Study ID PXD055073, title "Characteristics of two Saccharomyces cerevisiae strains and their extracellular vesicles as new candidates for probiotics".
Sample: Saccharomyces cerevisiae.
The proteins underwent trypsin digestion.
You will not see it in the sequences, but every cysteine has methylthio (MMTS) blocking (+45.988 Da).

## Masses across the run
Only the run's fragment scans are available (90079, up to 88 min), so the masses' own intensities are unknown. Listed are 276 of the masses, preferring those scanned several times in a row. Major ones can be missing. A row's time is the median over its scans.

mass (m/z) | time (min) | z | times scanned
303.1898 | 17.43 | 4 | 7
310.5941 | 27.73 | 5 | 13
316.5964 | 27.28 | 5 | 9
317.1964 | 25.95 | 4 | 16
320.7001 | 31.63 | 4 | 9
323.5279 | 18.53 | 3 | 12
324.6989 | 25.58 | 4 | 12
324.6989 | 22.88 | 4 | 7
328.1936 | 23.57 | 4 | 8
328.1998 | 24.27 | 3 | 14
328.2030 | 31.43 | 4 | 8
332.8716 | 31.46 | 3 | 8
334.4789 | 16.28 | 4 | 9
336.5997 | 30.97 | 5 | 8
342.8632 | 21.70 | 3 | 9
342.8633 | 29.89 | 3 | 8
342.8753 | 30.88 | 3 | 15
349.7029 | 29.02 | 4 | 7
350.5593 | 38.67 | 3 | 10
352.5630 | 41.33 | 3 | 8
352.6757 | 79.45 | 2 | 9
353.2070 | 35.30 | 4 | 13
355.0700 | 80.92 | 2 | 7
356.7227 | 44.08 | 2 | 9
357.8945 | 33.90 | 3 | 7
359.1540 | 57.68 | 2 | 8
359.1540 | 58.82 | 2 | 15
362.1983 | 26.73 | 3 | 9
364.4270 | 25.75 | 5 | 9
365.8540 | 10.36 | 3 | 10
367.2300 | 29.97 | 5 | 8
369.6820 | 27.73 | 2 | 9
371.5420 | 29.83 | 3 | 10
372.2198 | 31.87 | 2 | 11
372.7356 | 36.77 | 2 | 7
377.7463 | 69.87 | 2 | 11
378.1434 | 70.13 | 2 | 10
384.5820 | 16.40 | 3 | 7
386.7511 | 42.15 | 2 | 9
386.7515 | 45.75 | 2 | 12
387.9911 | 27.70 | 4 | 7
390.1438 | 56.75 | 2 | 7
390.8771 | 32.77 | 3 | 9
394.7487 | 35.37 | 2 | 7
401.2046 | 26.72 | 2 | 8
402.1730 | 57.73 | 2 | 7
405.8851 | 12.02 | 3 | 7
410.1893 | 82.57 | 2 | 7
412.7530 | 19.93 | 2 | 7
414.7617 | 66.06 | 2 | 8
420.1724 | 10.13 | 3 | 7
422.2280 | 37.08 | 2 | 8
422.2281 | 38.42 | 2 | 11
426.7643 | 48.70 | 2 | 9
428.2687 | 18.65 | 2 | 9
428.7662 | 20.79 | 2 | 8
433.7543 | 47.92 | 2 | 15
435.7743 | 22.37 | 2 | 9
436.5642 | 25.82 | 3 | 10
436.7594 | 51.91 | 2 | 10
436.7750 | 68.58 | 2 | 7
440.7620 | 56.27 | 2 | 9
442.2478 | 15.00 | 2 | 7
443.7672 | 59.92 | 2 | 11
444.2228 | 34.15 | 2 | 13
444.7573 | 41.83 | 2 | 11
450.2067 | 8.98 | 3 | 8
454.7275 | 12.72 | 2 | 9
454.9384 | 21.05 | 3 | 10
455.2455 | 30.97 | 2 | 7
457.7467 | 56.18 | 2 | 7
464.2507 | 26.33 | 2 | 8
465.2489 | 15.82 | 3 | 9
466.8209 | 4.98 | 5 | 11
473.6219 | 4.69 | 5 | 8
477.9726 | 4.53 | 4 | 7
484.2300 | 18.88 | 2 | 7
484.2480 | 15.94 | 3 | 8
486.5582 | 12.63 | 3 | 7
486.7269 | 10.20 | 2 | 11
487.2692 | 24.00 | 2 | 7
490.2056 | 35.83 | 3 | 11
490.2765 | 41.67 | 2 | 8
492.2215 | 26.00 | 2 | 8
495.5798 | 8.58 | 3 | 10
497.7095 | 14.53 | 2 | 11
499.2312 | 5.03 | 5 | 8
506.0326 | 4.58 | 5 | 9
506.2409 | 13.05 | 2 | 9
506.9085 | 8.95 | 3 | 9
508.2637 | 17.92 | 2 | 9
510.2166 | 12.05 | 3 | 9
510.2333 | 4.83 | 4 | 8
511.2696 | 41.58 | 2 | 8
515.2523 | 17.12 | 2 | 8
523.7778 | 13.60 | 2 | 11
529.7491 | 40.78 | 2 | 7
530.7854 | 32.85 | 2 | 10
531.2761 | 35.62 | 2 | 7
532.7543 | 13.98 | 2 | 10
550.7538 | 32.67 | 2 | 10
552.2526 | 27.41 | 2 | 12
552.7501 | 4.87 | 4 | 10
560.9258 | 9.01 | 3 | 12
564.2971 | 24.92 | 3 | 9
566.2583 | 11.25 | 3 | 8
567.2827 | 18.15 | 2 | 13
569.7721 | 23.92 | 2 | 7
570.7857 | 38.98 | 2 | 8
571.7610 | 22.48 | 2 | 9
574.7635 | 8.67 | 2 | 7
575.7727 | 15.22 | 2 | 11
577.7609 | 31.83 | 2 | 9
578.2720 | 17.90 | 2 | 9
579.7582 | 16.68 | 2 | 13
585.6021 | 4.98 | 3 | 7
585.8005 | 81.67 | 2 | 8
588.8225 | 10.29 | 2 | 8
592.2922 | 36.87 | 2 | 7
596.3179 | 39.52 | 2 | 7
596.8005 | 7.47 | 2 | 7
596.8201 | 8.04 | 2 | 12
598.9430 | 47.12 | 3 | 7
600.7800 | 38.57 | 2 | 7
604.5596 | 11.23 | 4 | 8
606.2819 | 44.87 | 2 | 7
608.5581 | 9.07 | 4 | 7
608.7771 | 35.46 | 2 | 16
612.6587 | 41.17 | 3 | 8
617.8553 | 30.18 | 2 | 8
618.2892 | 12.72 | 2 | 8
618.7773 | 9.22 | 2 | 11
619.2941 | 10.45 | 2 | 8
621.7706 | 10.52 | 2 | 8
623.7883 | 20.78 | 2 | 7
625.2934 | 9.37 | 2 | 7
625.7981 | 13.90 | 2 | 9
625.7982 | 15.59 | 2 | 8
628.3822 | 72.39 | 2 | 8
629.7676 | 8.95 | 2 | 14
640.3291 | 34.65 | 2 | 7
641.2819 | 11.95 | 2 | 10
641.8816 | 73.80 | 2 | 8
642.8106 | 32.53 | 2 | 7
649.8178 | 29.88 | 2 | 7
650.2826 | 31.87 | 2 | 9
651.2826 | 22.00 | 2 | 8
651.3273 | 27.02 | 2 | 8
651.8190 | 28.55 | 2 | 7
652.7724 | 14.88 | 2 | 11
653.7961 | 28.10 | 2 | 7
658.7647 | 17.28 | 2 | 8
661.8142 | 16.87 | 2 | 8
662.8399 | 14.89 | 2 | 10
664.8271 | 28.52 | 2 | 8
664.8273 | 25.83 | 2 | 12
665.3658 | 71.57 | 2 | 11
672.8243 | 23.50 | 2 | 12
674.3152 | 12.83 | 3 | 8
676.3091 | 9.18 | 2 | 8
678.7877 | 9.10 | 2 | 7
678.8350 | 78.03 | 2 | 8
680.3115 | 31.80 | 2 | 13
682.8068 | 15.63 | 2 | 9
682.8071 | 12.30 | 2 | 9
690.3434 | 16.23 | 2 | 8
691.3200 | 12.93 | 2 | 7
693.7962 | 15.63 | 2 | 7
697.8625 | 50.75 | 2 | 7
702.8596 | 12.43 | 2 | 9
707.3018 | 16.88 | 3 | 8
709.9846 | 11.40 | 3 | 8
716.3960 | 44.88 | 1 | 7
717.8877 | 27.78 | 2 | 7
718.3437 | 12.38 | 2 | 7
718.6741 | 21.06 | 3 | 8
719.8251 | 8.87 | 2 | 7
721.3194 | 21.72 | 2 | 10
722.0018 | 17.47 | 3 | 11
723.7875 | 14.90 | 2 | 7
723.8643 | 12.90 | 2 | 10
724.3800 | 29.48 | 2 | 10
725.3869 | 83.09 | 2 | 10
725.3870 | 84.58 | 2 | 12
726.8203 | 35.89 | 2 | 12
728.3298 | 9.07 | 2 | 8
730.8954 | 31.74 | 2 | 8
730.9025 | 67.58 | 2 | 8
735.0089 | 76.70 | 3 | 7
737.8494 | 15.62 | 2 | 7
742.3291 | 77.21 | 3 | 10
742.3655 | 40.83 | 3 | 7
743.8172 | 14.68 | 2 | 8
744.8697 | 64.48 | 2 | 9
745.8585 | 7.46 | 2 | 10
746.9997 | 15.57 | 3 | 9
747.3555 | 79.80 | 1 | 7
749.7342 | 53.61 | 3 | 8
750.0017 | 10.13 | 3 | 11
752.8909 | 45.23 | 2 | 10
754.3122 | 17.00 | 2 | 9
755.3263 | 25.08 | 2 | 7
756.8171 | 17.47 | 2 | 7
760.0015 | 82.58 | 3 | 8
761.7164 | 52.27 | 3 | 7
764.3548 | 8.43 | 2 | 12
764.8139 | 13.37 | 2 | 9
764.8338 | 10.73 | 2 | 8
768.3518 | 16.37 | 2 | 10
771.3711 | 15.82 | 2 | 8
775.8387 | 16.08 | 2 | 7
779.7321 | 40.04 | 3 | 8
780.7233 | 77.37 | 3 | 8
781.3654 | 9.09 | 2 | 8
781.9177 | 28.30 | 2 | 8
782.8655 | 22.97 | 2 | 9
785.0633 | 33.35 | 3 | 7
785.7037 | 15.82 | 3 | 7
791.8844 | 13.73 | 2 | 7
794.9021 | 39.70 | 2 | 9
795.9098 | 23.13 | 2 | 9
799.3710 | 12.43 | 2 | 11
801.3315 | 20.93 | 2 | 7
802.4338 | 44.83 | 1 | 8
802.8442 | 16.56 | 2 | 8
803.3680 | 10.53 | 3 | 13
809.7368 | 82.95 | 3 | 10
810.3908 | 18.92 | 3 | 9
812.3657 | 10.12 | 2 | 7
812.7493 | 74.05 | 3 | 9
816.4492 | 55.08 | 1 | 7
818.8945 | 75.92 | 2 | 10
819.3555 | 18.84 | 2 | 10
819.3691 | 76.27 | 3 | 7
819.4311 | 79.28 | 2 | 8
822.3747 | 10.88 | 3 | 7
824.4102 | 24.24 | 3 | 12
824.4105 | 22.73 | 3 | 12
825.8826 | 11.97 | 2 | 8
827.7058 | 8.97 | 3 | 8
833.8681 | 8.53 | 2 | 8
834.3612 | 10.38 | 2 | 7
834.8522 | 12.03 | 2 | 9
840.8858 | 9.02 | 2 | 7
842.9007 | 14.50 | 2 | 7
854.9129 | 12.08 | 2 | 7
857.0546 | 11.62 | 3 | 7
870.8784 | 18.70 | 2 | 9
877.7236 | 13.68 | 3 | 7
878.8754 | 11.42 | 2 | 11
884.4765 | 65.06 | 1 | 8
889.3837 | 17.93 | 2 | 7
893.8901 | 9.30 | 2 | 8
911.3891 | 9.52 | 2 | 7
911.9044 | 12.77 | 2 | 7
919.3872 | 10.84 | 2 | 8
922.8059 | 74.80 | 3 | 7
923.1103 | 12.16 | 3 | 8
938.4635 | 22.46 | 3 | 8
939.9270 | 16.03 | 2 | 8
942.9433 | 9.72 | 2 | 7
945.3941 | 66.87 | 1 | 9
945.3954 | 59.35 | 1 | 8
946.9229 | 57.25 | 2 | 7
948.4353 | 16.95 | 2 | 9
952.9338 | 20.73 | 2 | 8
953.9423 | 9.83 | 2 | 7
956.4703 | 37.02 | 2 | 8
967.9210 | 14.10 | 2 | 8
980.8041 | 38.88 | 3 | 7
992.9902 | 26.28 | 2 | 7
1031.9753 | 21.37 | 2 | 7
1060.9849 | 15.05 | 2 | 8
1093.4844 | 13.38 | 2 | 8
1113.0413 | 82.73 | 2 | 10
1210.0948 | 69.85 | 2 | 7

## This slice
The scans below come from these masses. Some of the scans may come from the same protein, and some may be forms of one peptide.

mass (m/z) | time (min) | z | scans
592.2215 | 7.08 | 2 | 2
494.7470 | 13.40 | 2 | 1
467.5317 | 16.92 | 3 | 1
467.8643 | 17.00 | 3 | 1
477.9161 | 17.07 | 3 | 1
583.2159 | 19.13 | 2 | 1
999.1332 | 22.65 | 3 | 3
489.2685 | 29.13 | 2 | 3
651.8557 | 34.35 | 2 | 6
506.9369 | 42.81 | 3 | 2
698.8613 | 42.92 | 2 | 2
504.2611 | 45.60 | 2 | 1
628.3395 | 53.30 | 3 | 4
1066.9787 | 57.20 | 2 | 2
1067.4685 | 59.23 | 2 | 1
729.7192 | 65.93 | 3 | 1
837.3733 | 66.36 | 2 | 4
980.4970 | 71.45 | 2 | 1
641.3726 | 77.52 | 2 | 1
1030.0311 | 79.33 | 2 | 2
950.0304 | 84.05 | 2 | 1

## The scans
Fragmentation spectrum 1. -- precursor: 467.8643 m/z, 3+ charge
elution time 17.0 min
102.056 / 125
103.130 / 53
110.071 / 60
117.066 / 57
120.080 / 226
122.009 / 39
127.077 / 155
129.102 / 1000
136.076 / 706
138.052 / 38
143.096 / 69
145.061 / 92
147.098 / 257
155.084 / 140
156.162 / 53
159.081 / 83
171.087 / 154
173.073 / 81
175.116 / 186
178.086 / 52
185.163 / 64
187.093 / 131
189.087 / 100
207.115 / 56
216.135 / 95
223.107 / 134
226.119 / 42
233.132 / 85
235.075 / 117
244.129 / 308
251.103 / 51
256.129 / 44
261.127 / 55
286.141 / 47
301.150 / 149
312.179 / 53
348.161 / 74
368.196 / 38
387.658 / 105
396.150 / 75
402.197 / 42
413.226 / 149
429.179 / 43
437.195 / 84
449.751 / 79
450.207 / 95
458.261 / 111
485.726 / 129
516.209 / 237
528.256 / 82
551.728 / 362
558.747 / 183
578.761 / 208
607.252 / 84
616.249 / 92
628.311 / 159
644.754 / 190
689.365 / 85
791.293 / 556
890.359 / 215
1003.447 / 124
Candidate: YSM[Oxidation]LVGGCDTHR with an M+1 precursor (confident, 99%)
Source protein: Nicotinate-nucleotide pyrophosphorylase [carboxylating] (BNA6, P43619)
Identified fragments:
136.076,Imm-Y
791.293,y7
890.359,y8
413.226,y3
223.107,a2
1003.447,y9
528.256,y4
396.150,y7²⁺
348.161,internal SM[Oxidation]L
110.071,Imm-H
207.115,y3²⁺
312.179,y2
251.103,b2

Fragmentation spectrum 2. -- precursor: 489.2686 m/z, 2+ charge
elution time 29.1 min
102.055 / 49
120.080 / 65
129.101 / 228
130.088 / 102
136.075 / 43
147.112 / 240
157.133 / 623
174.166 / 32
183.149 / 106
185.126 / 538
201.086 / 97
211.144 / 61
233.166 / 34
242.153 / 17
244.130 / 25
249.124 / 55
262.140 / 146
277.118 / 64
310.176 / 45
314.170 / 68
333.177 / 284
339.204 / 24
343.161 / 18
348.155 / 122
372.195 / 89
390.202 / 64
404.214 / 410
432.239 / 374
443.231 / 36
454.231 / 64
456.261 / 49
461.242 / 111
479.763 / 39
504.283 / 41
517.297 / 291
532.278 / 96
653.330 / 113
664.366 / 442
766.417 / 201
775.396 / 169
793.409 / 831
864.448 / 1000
Candidate: IAEFLAADK (confident, 99%)
Source protein: Cystathionine gamma-lyase (CYS3, P31373)
Identified fragments:
864.448,y8
793.409,y7
157.133,a2
185.126,b2
664.366,y6
404.214,y4
517.297,y5
333.177,y3
147.112,y1
129.101,y1-H2O
775.396,y7-H2O
262.140,y2
348.155,internal AEF
461.242,b4
130.088,y1-NH3
201.086,internal AE
314.170,b3
120.080,Imm-F
390.202,internal EFL
277.118,internal EF
249.124,internal EF-CO
102.055,Imm-E
443.231,b4-H2O
244.130,y2-H2O

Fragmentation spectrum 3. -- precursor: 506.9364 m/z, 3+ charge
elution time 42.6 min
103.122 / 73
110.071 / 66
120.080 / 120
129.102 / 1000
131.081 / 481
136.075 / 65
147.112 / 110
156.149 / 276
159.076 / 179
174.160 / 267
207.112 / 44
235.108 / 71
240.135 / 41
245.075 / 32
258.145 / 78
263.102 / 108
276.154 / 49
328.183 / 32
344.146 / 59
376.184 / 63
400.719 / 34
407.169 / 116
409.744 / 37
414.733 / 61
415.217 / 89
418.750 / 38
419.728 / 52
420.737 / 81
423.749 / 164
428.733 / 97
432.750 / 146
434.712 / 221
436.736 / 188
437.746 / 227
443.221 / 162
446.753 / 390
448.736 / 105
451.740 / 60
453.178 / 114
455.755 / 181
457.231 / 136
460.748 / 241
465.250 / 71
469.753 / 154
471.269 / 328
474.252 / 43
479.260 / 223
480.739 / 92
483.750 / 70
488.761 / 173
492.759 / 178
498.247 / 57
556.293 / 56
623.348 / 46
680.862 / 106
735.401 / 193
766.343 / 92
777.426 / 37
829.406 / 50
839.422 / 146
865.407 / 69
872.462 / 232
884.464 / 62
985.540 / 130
Candidate: SADFIIHGGVFVEK (confident, 99%)
Source protein: Haze protective factor 1 (HPF1, Q05164)
Identified fragments:
129.102,y1-H2O
131.081,a2
872.462,y8
735.401,y7
436.736,y8²⁺
159.076,b2
985.540,y9
120.080,Imm-F
147.112,y1
680.862,y12²⁺
258.145,y2-H2O
110.071,Imm-H
376.184,internal DFI
276.154,y2
623.348,y11²⁺

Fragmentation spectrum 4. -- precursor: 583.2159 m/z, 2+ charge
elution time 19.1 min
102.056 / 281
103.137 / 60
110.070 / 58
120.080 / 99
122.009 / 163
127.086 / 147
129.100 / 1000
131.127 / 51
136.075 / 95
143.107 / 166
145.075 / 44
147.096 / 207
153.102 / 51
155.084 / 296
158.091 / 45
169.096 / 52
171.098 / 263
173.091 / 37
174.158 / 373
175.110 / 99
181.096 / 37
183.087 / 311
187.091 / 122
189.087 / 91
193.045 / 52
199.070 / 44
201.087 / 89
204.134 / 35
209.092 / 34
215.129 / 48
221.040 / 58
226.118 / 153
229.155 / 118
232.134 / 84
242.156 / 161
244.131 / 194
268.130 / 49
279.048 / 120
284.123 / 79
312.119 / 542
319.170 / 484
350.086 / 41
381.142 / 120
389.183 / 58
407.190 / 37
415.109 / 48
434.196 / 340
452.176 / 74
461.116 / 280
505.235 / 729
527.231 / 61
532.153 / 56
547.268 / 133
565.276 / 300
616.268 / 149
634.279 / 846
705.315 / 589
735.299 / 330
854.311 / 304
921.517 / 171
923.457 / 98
Candidate: EAE[Dehydrated]CAEADSGR (fairly confident, 85%)
Identified fragments:
634.279,y6
505.235,y5
705.315,y7
312.119,b3
319.170,y3
434.196,y4
854.311,y8
102.056,a1
461.116,b4
616.268,y6-H2O
201.087,b2
284.123,a3
221.040,internal CA
532.153,b5
193.045,internal CA-CO
158.091,y1-NH3
350.086,internal CAE
173.091,a2

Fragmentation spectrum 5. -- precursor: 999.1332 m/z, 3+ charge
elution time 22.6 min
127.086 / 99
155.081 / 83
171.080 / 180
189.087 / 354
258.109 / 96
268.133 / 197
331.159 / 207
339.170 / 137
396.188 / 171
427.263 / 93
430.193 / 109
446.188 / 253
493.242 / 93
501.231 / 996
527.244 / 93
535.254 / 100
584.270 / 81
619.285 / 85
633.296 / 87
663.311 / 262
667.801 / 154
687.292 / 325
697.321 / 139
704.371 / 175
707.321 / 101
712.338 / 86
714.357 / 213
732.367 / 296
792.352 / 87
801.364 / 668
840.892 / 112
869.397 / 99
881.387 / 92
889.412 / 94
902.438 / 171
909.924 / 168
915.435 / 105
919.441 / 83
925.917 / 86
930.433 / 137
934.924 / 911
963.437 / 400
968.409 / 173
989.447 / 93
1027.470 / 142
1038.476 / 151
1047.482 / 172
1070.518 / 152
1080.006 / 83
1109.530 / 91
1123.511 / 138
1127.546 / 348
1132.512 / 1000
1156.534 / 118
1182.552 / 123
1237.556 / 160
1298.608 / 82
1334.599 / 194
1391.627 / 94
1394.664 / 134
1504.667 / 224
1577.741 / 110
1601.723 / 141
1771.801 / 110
Candidate: DLNSNKERMHTVVGTPEYCAPEVGFR (tentative, 40%)
Identified fragments:
801.364,b7
704.371,y6
1070.518,b9-H2O
430.193,b4

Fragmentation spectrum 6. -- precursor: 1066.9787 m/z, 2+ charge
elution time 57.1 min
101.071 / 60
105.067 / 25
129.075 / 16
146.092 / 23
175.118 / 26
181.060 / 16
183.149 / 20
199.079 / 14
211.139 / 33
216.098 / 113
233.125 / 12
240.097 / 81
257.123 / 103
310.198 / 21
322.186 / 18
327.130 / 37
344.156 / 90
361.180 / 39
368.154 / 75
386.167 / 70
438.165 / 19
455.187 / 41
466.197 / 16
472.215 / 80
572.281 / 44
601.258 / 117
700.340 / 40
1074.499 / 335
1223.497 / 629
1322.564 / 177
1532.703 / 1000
Candidate: SQQQEPLVCPNYQSYFR (confident, 99%)
Identified fragments:
1532.703,y12
1223.497,y9
1074.499,y8
1322.564,y10
601.258,b5
216.098,b2
257.123,internal QQ
344.156,b3
472.215,b4
368.154,internal QQE-H2O
386.167,internal QQE
101.071,Imm-Q
572.281,y4
455.187,b4-NH3
700.340,y5
327.130,b3-NH3
175.118,y1
322.186,y2

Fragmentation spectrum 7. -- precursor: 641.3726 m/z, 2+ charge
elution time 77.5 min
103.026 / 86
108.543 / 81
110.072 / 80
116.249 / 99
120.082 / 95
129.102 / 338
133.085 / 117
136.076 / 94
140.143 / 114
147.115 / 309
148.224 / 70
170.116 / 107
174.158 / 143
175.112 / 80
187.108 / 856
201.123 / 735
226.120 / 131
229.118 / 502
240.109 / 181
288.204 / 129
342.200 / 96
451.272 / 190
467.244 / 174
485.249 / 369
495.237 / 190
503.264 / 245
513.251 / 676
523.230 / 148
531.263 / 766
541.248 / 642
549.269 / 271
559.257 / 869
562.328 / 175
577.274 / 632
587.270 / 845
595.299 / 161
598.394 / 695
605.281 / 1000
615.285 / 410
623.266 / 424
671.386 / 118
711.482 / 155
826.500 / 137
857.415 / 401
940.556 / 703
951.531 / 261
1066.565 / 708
Candidate: DLLNDLPQLIK (confident, 99%)
Source protein: Cystathionine gamma-lyase (CYS3, P31373)
Identified fragments:
201.123,a2
940.556,y8
598.394,y5
229.118,b2
129.102,y1-H2O
147.115,y1
711.482,y6
826.500,y7
342.200,b3

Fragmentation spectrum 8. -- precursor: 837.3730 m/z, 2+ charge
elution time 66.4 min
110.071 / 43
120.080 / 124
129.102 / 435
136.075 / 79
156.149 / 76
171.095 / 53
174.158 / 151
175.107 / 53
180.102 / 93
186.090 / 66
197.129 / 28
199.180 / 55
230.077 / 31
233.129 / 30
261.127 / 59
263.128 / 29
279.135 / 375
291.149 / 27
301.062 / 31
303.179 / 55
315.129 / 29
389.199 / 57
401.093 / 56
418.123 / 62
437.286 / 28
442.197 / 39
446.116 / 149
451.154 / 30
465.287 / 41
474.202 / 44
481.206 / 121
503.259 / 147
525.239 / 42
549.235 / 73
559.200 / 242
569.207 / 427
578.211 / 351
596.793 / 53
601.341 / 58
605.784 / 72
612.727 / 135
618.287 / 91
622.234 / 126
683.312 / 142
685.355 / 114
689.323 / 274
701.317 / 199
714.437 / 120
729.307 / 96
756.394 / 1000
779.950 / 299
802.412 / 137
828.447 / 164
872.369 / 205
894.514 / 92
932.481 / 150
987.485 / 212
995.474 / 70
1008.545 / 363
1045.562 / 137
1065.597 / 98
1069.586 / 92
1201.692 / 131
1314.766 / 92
Candidate: [Gln->pyro-Glu]-QCANLQNAIADAEQR (confident, 99%)
Source protein: Keratin, type II cytoskeletal 5 (KRT5, P13647, Homo sapiens) (or a close relative), a common contaminant
Identified fragments:
689.323,y6
559.200,b5
987.485,y9
446.116,b4
503.259,y4
802.412,y7
618.287,y5
418.123,a4
303.179,y2

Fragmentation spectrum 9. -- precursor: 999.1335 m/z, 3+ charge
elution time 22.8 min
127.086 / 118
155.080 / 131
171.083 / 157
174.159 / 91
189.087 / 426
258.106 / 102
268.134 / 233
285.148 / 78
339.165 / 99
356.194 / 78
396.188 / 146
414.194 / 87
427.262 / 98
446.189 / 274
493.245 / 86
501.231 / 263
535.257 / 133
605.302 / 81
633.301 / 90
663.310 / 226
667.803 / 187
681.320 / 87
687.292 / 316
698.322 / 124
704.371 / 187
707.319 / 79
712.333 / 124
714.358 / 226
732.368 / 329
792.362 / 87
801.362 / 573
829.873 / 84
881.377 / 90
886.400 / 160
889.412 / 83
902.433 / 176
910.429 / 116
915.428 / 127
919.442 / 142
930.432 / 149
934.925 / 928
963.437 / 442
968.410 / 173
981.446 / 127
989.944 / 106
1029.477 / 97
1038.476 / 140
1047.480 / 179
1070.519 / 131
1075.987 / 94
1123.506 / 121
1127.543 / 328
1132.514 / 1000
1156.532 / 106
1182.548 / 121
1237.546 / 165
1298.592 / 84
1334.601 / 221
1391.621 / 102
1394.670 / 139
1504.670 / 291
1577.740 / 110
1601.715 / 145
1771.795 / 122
Candidate: none found

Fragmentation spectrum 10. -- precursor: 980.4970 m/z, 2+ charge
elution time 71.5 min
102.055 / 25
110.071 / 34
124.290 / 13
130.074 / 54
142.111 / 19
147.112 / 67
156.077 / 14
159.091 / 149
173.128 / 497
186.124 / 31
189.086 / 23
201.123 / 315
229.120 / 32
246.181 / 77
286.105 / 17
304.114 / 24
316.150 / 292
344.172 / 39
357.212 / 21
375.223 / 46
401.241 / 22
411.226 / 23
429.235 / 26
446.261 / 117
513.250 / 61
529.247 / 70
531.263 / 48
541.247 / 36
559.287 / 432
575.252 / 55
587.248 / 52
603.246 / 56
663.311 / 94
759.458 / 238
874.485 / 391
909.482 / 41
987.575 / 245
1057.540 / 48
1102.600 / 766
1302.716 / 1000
Candidate: MDNNRNLDLDSIIAEVK (confident, 99%)
Source protein: Keratin, type II cytoskeletal 5 (KRT5, P13647, Homo sapiens) (or a close relative), a common contaminant
Identified fragments:
1102.600,y10
874.485,y8
316.150,internal LDS
987.575,y9
759.458,y7
446.261,y4
246.181,y2
147.112,y1
375.223,y3
429.235,y4-NH3
102.055,Imm-E
357.212,y3-H2O

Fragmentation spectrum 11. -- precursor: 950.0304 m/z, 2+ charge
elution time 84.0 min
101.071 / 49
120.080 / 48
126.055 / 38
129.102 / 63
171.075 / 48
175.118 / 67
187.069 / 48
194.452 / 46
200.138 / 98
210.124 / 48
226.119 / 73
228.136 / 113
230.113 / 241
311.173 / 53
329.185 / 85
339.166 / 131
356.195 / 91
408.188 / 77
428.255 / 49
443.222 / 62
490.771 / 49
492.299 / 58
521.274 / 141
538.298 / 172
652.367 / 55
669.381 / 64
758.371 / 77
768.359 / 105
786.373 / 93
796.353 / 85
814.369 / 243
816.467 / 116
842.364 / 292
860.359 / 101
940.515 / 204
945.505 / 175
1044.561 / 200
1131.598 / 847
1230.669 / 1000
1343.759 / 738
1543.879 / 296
Candidate: QVQSLIVSVESQLAEIR (confident, 99%)
Identified fragments:
1230.669,y11
1131.598,y10
1343.759,y12
1543.879,y14
1044.561,y9
945.505,y8
538.298,b5-H2O
339.166,b3-NH3
816.467,y7
228.136,b2
200.138,a2
356.195,b3
329.185,internal QSL
175.118,y1
669.381,b6
443.222,b4
652.367,b6-NH3
311.173,internal QSL-H2O
101.071,a1
210.124,b2-H2O

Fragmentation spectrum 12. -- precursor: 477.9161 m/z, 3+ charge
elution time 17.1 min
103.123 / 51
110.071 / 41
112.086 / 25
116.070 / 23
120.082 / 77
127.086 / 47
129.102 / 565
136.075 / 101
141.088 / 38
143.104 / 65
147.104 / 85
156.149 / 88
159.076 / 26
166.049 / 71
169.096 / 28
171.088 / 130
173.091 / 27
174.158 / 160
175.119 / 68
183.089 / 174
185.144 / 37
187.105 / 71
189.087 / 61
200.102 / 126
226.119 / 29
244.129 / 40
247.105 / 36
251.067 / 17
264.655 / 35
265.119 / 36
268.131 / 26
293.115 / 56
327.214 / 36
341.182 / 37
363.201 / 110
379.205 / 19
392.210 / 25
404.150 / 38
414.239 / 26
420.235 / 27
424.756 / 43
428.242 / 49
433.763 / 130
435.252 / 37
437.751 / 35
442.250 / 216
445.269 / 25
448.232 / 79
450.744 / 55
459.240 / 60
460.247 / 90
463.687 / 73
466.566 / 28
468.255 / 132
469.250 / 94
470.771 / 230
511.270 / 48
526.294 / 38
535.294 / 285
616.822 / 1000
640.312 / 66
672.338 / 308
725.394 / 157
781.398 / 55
Candidate: AQYEALVET[Dehydrated]NRR (fairly confident, 85%)
Identified fragments:
616.822,y10²⁺
672.338,y11-NH3²⁺
535.294,y9²⁺
470.771,y8²⁺
200.102,b2
136.075,Imm-Y
175.119,y1
640.312,y5-NH3
428.242,y3-NH3
511.270,y4-NH3
526.294,y9-H2O²⁺
435.252,y7²⁺
264.655,y4²⁺
112.086,Imm-R-NH3
445.269,y3

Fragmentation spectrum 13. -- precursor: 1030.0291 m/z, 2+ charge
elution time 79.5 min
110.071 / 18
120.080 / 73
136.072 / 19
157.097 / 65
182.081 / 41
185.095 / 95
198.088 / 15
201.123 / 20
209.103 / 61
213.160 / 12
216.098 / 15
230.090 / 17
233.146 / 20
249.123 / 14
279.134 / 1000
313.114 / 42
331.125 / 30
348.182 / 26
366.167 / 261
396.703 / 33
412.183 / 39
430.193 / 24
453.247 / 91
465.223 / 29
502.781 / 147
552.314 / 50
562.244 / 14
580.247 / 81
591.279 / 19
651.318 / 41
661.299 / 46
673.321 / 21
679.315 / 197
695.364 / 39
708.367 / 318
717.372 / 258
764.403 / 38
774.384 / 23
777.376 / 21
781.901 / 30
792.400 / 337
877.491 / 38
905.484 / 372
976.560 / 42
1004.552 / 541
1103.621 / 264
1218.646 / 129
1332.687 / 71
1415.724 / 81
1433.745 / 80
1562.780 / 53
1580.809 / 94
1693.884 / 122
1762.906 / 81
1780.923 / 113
Candidate: HAAGQDVILVVDNTFLSPY (confident, 99%)
Source protein: Cystathionine gamma-lyase (CYS3, P31373)
Identified fragments:
279.134,y2
1004.552,b10
905.484,b9
792.400,b8
708.367,b14-H2O²⁺
1103.621,b11
366.167,y3
717.372,b14²⁺
679.315,b7
502.781,b10²⁺
1218.646,b12
1693.884,b16
1780.923,b17
1580.809,b15
453.247,b9²⁺
1762.906,b17-H2O
1415.724,b14-H2O
580.247,b6
1433.745,b14
120.080,Imm-F
1332.687,b13
209.103,b2
552.314,b11²⁺
661.299,b7-H2O
313.114,internal DNT-H2O
976.560,a10
651.318,a7
182.081,y1
764.403,a8
877.491,a9
781.901,b15-H2O²⁺
331.125,internal DNT
465.223,b5
430.193,internal VDNT
774.384,b8-H2O
201.123,internal LS
110.071,Imm-H
216.098,internal NT
198.088,internal NT-H2O
249.123,internal TF
213.160,internal VI

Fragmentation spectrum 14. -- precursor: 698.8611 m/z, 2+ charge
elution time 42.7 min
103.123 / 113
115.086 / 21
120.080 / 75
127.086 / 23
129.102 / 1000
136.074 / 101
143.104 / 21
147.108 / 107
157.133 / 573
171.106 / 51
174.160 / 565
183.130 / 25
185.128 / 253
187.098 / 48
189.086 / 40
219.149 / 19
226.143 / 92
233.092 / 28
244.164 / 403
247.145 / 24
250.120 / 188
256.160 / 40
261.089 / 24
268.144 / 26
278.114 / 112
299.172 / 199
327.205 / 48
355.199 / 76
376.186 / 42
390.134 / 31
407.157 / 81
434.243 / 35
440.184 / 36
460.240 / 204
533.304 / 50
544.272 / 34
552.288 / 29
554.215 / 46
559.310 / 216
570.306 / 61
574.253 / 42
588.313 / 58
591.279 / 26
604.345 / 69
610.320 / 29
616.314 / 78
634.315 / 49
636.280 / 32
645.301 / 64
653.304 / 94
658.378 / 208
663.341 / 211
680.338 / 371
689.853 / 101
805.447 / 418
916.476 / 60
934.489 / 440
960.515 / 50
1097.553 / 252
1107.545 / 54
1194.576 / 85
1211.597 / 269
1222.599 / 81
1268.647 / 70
Candidate: ALNYEFVVSEPK with an M+1 precursor (confident, 99%)
Source protein: Signaling mucin MSB2 (MSB2, P32334)
Identified fragments:
129.102,y1-H2O
157.133,a2
934.489,y8
805.447,y7
244.164,y2
1211.597,y10
185.128,b2
1097.553,y9
559.310,y5
658.378,y6
460.240,y4
299.172,b3
250.120,internal NY-CO
278.114,internal NY
689.853,precursor-NH3²⁺
136.074,Imm-Y
1194.576,y10-NH3
407.157,internal NYE
355.199,y3-H2O
120.080,Imm-F
916.476,y8-H2O
574.253,b5-NH3
376.186,internal EFV
440.184,internal YEF
591.279,b5
247.145,internal FV
219.149,internal FV-CO

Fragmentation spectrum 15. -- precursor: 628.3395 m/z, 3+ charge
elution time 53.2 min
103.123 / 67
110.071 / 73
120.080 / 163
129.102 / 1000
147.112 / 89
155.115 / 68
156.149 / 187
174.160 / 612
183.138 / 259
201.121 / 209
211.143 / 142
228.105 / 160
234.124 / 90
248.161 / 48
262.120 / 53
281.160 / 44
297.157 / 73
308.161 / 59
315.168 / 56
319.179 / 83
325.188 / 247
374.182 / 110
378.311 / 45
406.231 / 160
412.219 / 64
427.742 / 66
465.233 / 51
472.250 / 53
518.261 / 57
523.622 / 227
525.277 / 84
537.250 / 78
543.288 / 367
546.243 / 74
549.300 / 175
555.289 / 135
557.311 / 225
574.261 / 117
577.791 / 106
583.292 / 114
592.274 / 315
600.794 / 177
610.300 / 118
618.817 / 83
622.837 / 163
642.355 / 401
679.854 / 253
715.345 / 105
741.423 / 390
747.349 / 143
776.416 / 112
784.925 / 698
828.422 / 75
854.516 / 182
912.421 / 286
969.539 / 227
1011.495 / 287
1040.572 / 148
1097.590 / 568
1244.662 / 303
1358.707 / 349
Candidate: ISNPLNFGADIVVHSATK (confident, 99%)
Source protein: Cystathionine gamma-lyase (CYS3, P31373)
Identified fragments:
129.102,y1-H2O
784.925,y15²⁺
1097.590,y11
642.355,y6
741.423,y7
543.288,y5
1358.707,y13
1244.662,y12
1011.495,b10-H2O
679.854,y13²⁺
325.188,internal NPL
523.622,y15³⁺
969.539,y9
201.121,b2
854.516,y8
549.300,y11²⁺
120.080,Imm-F
622.837,y12²⁺
406.231,y4
1040.572,y10
211.143,internal PL
776.416,y15-NH3²⁺
234.124,internal NF-CO
147.112,y1
525.277,y5-H2O
110.071,Imm-H
297.157,b3-H2O
412.219,b4
315.168,b3
262.120,internal NF
248.161,y2

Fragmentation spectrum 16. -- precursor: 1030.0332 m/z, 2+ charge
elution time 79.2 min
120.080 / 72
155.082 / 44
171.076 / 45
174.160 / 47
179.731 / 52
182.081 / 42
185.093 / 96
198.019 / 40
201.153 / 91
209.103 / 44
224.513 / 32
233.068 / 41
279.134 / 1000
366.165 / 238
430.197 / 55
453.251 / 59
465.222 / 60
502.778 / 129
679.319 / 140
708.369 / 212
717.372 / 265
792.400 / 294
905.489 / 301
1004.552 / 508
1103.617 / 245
The same precursor as scan 13 and at about the same time. Shared peaks include that scan's b9²⁺, b10, b10²⁺, b11, b14²⁺, y1, y2 and y3.
Candidate: HAAGQDVILVVDNTFLSPY (confident, 99%)
Source protein: Cystathionine gamma-lyase (CYS3, P31373)
Identified fragments:
279.134,y2
1004.552,b10
905.489,b9
792.400,b8
717.372,b14²⁺
1103.617,b11
366.165,y3
708.369,b14-H2O²⁺
679.319,b7
502.778,b10²⁺
185.093,internal SP
120.080,Imm-F
465.222,b5
453.251,b9²⁺
430.197,internal VDNT
209.103,b2
182.081,y1

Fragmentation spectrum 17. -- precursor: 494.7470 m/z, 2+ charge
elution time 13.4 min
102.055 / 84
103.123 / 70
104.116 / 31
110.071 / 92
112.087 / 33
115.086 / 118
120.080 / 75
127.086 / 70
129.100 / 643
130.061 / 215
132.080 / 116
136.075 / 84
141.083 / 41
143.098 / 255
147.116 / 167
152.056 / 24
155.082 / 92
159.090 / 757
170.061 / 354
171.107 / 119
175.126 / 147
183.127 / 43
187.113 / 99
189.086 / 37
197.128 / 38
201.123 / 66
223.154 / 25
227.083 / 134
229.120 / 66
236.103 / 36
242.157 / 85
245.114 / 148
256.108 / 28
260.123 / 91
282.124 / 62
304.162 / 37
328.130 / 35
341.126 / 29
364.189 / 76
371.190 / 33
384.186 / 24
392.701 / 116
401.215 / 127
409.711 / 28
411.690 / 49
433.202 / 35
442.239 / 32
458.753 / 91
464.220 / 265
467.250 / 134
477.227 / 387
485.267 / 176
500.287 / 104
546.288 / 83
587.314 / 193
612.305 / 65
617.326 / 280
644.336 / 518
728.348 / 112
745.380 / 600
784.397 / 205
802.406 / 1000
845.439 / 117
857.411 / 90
Candidate: WGTGSVRPE (confident, 99%)
Source protein: 3-isopropylmalate dehydrogenase (LEU2, P04173)
Identified fragments:
802.406,y8
159.090,Imm-W
745.380,y7
644.336,y6
784.397,y8-H2O
587.314,y5
245.114,y2
401.215,y3
392.701,y8-H2O²⁺
728.348,y7-NH3
500.287,y4
102.055,Imm-E
364.189,y7-H2O²⁺
112.087,Imm-R-NH3
384.186,y3-NH3

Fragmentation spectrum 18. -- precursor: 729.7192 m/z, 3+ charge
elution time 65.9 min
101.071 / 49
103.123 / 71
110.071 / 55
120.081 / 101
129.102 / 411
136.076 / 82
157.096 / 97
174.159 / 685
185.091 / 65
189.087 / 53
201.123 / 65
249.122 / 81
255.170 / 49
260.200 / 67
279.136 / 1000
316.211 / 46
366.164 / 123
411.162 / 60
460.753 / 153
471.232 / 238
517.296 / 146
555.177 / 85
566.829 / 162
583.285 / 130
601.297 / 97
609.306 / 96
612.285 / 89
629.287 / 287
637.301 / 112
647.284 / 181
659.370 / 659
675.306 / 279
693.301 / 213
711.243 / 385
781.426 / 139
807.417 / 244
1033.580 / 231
Against scan 16, the neutral mass is about 128.08 Da heavier. Shared peaks include that scan's y2 and y3. Shifted by that mass, divided by the ion's charge: that scan's b7 to 807.417 (b8 here), b9 to 1033.580 (b10 here), b9²⁺ to 517.296 (b10²⁺ here), b10²⁺ to 566.829 (b11²⁺ here), b14²⁺ to 781.426 (b15²⁺ here).
Candidate: KHAAGQDVILVVDNTFLSPY (fairly confident, 90%)
Source protein: Cystathionine gamma-lyase (CYS3, P31373)
Identified fragments:
279.136,y2
807.417,b8
1033.580,b10
566.829,b11²⁺
460.753,b9²⁺
517.296,b10²⁺
781.426,b15²⁺
366.164,y3
120.081,Imm-F
136.076,Imm-Y
110.071,Imm-H
101.071,Imm-Q

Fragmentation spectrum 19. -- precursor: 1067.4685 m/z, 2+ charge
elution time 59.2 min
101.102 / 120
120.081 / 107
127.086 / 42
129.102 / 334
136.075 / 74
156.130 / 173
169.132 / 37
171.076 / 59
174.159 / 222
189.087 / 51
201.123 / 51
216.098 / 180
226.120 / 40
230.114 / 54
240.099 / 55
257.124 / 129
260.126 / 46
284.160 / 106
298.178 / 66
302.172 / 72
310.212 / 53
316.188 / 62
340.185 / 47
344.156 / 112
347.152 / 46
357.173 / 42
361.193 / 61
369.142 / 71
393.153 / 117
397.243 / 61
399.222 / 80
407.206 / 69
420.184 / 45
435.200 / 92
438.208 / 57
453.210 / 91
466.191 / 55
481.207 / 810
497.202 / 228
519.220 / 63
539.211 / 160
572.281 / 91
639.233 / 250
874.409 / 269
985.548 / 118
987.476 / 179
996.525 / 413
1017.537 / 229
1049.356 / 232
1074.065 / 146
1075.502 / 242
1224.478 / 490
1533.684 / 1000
Candidate: SQQQEPLVCPN[Deamidated]YQSYFR (tentative, 40%); alternatively SQQQEPLVCPNYQ[Deamidated]SYFR (doubtful, 30%)
Positional isomers that this scan does not fully resolve.
Identified fragments for the first candidate:
1533.684,y12
1224.478,y9
216.098,b2
344.156,b3
120.081,Imm-F
572.281,y4
136.075,Imm-Y
310.212,internal PLV
340.185,internal EPL

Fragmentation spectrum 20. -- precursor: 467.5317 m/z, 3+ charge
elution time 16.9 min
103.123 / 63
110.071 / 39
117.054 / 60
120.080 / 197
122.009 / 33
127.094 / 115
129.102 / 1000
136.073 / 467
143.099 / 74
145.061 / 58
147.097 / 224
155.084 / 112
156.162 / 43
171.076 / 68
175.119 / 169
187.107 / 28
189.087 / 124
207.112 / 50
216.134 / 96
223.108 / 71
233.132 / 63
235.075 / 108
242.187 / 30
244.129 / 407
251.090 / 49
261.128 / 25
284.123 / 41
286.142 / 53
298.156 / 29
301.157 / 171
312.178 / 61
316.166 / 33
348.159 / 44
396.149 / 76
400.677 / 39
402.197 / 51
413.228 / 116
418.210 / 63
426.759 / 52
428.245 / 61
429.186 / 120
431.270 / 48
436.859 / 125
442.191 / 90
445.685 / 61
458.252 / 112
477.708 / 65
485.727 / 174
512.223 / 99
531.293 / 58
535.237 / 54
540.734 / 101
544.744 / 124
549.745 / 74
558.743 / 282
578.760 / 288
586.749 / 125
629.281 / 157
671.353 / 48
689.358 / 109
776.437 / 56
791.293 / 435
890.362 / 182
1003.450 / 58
Candidate: YSM[Oxidation]LVGGCDTHR (confident, 98%)
Source protein: Nicotinate-nucleotide pyrophosphorylase [carboxylating] (BNA6, P43619)
Identified fragments:
791.293,y7
890.362,y8
175.119,y1
413.228,y3
396.149,y7²⁺
223.108,a2
445.685,y8²⁺
312.178,y2
1003.450,y9
348.159,internal SM[Oxidation]L
110.071,Imm-H

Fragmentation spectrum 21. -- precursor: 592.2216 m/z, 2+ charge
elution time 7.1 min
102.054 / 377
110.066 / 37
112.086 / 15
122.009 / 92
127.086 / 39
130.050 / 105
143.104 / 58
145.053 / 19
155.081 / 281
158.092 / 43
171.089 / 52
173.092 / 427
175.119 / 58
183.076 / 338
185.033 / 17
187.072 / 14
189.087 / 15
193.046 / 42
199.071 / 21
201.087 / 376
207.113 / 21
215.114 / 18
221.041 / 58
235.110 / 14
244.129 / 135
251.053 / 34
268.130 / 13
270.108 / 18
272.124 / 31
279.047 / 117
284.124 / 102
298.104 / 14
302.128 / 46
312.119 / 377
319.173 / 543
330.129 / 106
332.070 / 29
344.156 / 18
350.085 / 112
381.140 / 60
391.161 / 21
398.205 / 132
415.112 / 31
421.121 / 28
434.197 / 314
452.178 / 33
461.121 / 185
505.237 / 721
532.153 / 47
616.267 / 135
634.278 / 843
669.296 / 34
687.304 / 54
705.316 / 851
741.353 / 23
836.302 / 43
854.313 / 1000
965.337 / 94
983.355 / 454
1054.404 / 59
Compared with scan 4, the neutral mass is about 18.01 Da heavier. Shared peaks include that scan's b2, y3, y4, y5, y6, y7 and y8. Moved by the same mass: scan 4's b3 to 330.129.
Candidate: EAECAEADSGR (confident, 99%)
Identified fragments:
854.313,y8
705.316,y7
634.278,y6
505.237,y5
319.173,y3
983.355,y9
173.092,a2
102.054,a1
312.119,b3-H2O
201.087,b2
183.076,b2-H2O
434.197,y4
461.121,b4-H2O
616.267,y6-H2O
279.047,internal EC
350.085,internal AEC
330.129,b3
965.337,y9-H2O
175.119,y1
221.041,internal CA
687.304,y7-H2O
532.153,b5-H2O
158.092,y1-NH3
836.302,y8-H2O
193.046,internal CA-CO
251.053,internal EC-CO
272.124,internal AEA
332.070,internal AEC-H2O
421.121,internal AECA
344.156,y7-H2O²⁺
215.114,y2-NH3
112.086,Imm-R-NH3
187.072,internal AD

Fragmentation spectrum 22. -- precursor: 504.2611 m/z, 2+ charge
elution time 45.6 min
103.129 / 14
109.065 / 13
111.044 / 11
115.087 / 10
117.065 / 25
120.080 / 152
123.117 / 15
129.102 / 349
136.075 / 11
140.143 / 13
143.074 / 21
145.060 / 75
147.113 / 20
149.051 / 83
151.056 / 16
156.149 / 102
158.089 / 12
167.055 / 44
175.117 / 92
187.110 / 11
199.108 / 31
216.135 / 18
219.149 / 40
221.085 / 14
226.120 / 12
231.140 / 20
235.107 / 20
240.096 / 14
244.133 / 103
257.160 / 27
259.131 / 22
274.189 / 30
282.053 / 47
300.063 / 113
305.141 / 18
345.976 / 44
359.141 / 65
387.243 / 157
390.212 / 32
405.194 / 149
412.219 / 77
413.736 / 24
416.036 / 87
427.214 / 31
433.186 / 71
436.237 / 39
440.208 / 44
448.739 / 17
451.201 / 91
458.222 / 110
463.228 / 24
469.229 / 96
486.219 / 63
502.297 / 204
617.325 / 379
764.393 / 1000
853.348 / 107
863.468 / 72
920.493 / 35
Candidate: SGVFDDLVR (confident, 99%)
Source protein: Cystathionine gamma-lyase (CYS3, P31373)
Identified fragments:
764.393,y6
617.325,y5
502.297,y4
120.080,Imm-F
244.133,b3
175.117,y1
145.060,b2
863.468,y7
920.493,y8
274.189,y2
257.160,y2-NH3
117.065,a2
216.135,a3
158.089,y1-NH3
226.120,b3-H2O

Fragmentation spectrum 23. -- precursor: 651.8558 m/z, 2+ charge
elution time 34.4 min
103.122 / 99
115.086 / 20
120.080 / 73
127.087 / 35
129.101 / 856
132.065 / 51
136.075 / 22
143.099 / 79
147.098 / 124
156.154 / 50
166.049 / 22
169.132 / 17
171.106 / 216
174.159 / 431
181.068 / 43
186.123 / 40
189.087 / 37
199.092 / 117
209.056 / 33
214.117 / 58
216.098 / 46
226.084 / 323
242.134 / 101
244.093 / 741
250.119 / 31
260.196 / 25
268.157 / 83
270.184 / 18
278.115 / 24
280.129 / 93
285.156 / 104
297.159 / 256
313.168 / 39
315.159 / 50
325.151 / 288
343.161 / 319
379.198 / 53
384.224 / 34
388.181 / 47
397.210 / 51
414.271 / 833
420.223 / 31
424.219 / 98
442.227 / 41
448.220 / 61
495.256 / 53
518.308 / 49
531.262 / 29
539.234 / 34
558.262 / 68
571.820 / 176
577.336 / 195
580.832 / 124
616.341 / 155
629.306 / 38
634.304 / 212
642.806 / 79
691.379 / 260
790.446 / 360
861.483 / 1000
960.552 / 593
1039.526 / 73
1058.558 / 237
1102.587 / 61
Candidate: ENVVAVNYPGLK (confident, 99%)
Source protein: Cystathionine gamma-lyase (CYS3, P31373)
Identified fragments:
861.483,y8
129.101,y1-H2O
414.271,y4
244.093,b2
960.552,y9
790.446,y7
226.084,b2-H2O
343.161,b3
325.151,b3-H2O
691.379,y6
577.336,y5
285.156,internal AVN
424.219,b4-H2O
448.220,internal AVNY
214.117,internal NV
495.256,b5-H2O
216.098,a2
442.227,b4
186.123,internal NV-CO
384.224,internal NVVA
250.119,internal NY-CO
260.196,y2
278.115,internal NY
136.075,Imm-Y
270.184,internal VVA

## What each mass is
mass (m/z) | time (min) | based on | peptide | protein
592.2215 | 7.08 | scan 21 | EAECAEADSGR | -
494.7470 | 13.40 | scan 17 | WGTGSVRPE | LEU2
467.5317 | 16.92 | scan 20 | YSM[Oxidation]LVGGCDTHR | BNA6
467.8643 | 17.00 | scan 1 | YSM[Oxidation]LVGGCDTHR with an M+1 precursor | BNA6
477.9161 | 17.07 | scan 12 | AQYEALVET[Dehydrated]NRR | -
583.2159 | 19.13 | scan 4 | EAE[Dehydrated]CAEADSGR | -
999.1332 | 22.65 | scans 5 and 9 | DLNSNKERMHTVVGTPEYCAPEVGFR (only a guess) | -
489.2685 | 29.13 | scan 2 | IAEFLAADK | CYS3
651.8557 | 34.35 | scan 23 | ENVVAVNYPGLK | CYS3
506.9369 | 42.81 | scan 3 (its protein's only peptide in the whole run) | SADFIIHGGVFVEK | HPF1 (rests on one peptide)
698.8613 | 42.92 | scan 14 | ALNYEFVVSEPK with an M+1 precursor | MSB2
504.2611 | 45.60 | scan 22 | SGVFDDLVR | CYS3
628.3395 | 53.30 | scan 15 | ISNPLNFGADIVVHSATK | CYS3
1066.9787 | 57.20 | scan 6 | SQQQEPLVCPNYQSYFR | -
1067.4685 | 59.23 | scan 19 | SQQQEPLVCPN[Deamidated]YQSYFR (only a guess) | -
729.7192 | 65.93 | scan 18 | KHAAGQDVILVVDNTFLSPY | CYS3
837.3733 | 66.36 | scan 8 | [Gln->pyro-Glu]-QCANLQNAIADAEQR | KRT5 of Homo sapiens (or a close relative), a contaminant
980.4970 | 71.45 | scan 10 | MDNNRNLDLDSIIAEVK | KRT5 of Homo sapiens (or a close relative), a contaminant
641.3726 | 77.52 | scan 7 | DLLNDLPQLIK | CYS3
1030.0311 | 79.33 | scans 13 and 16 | HAAGQDVILVVDNTFLSPY | CYS3
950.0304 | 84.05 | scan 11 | QVQSLIVSVESQLAEIR | -

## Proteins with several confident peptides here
- Scans 2, 7, 13, 15, 16, 18, 22 and 23: 7 peptides of Cystathionine gamma-lyase (CYS3, P31373). These scans cover residues 127-137, 167-204, 268-288 and 362-370 of its 394 residues.
- Scans 8 and 10: 2 peptides of Keratin, type II cytoskeletal 5 (KRT5, P13647, Homo sapiens), a common contaminant. These scans cover residues 327-343 and 406-420 of its 590 residues.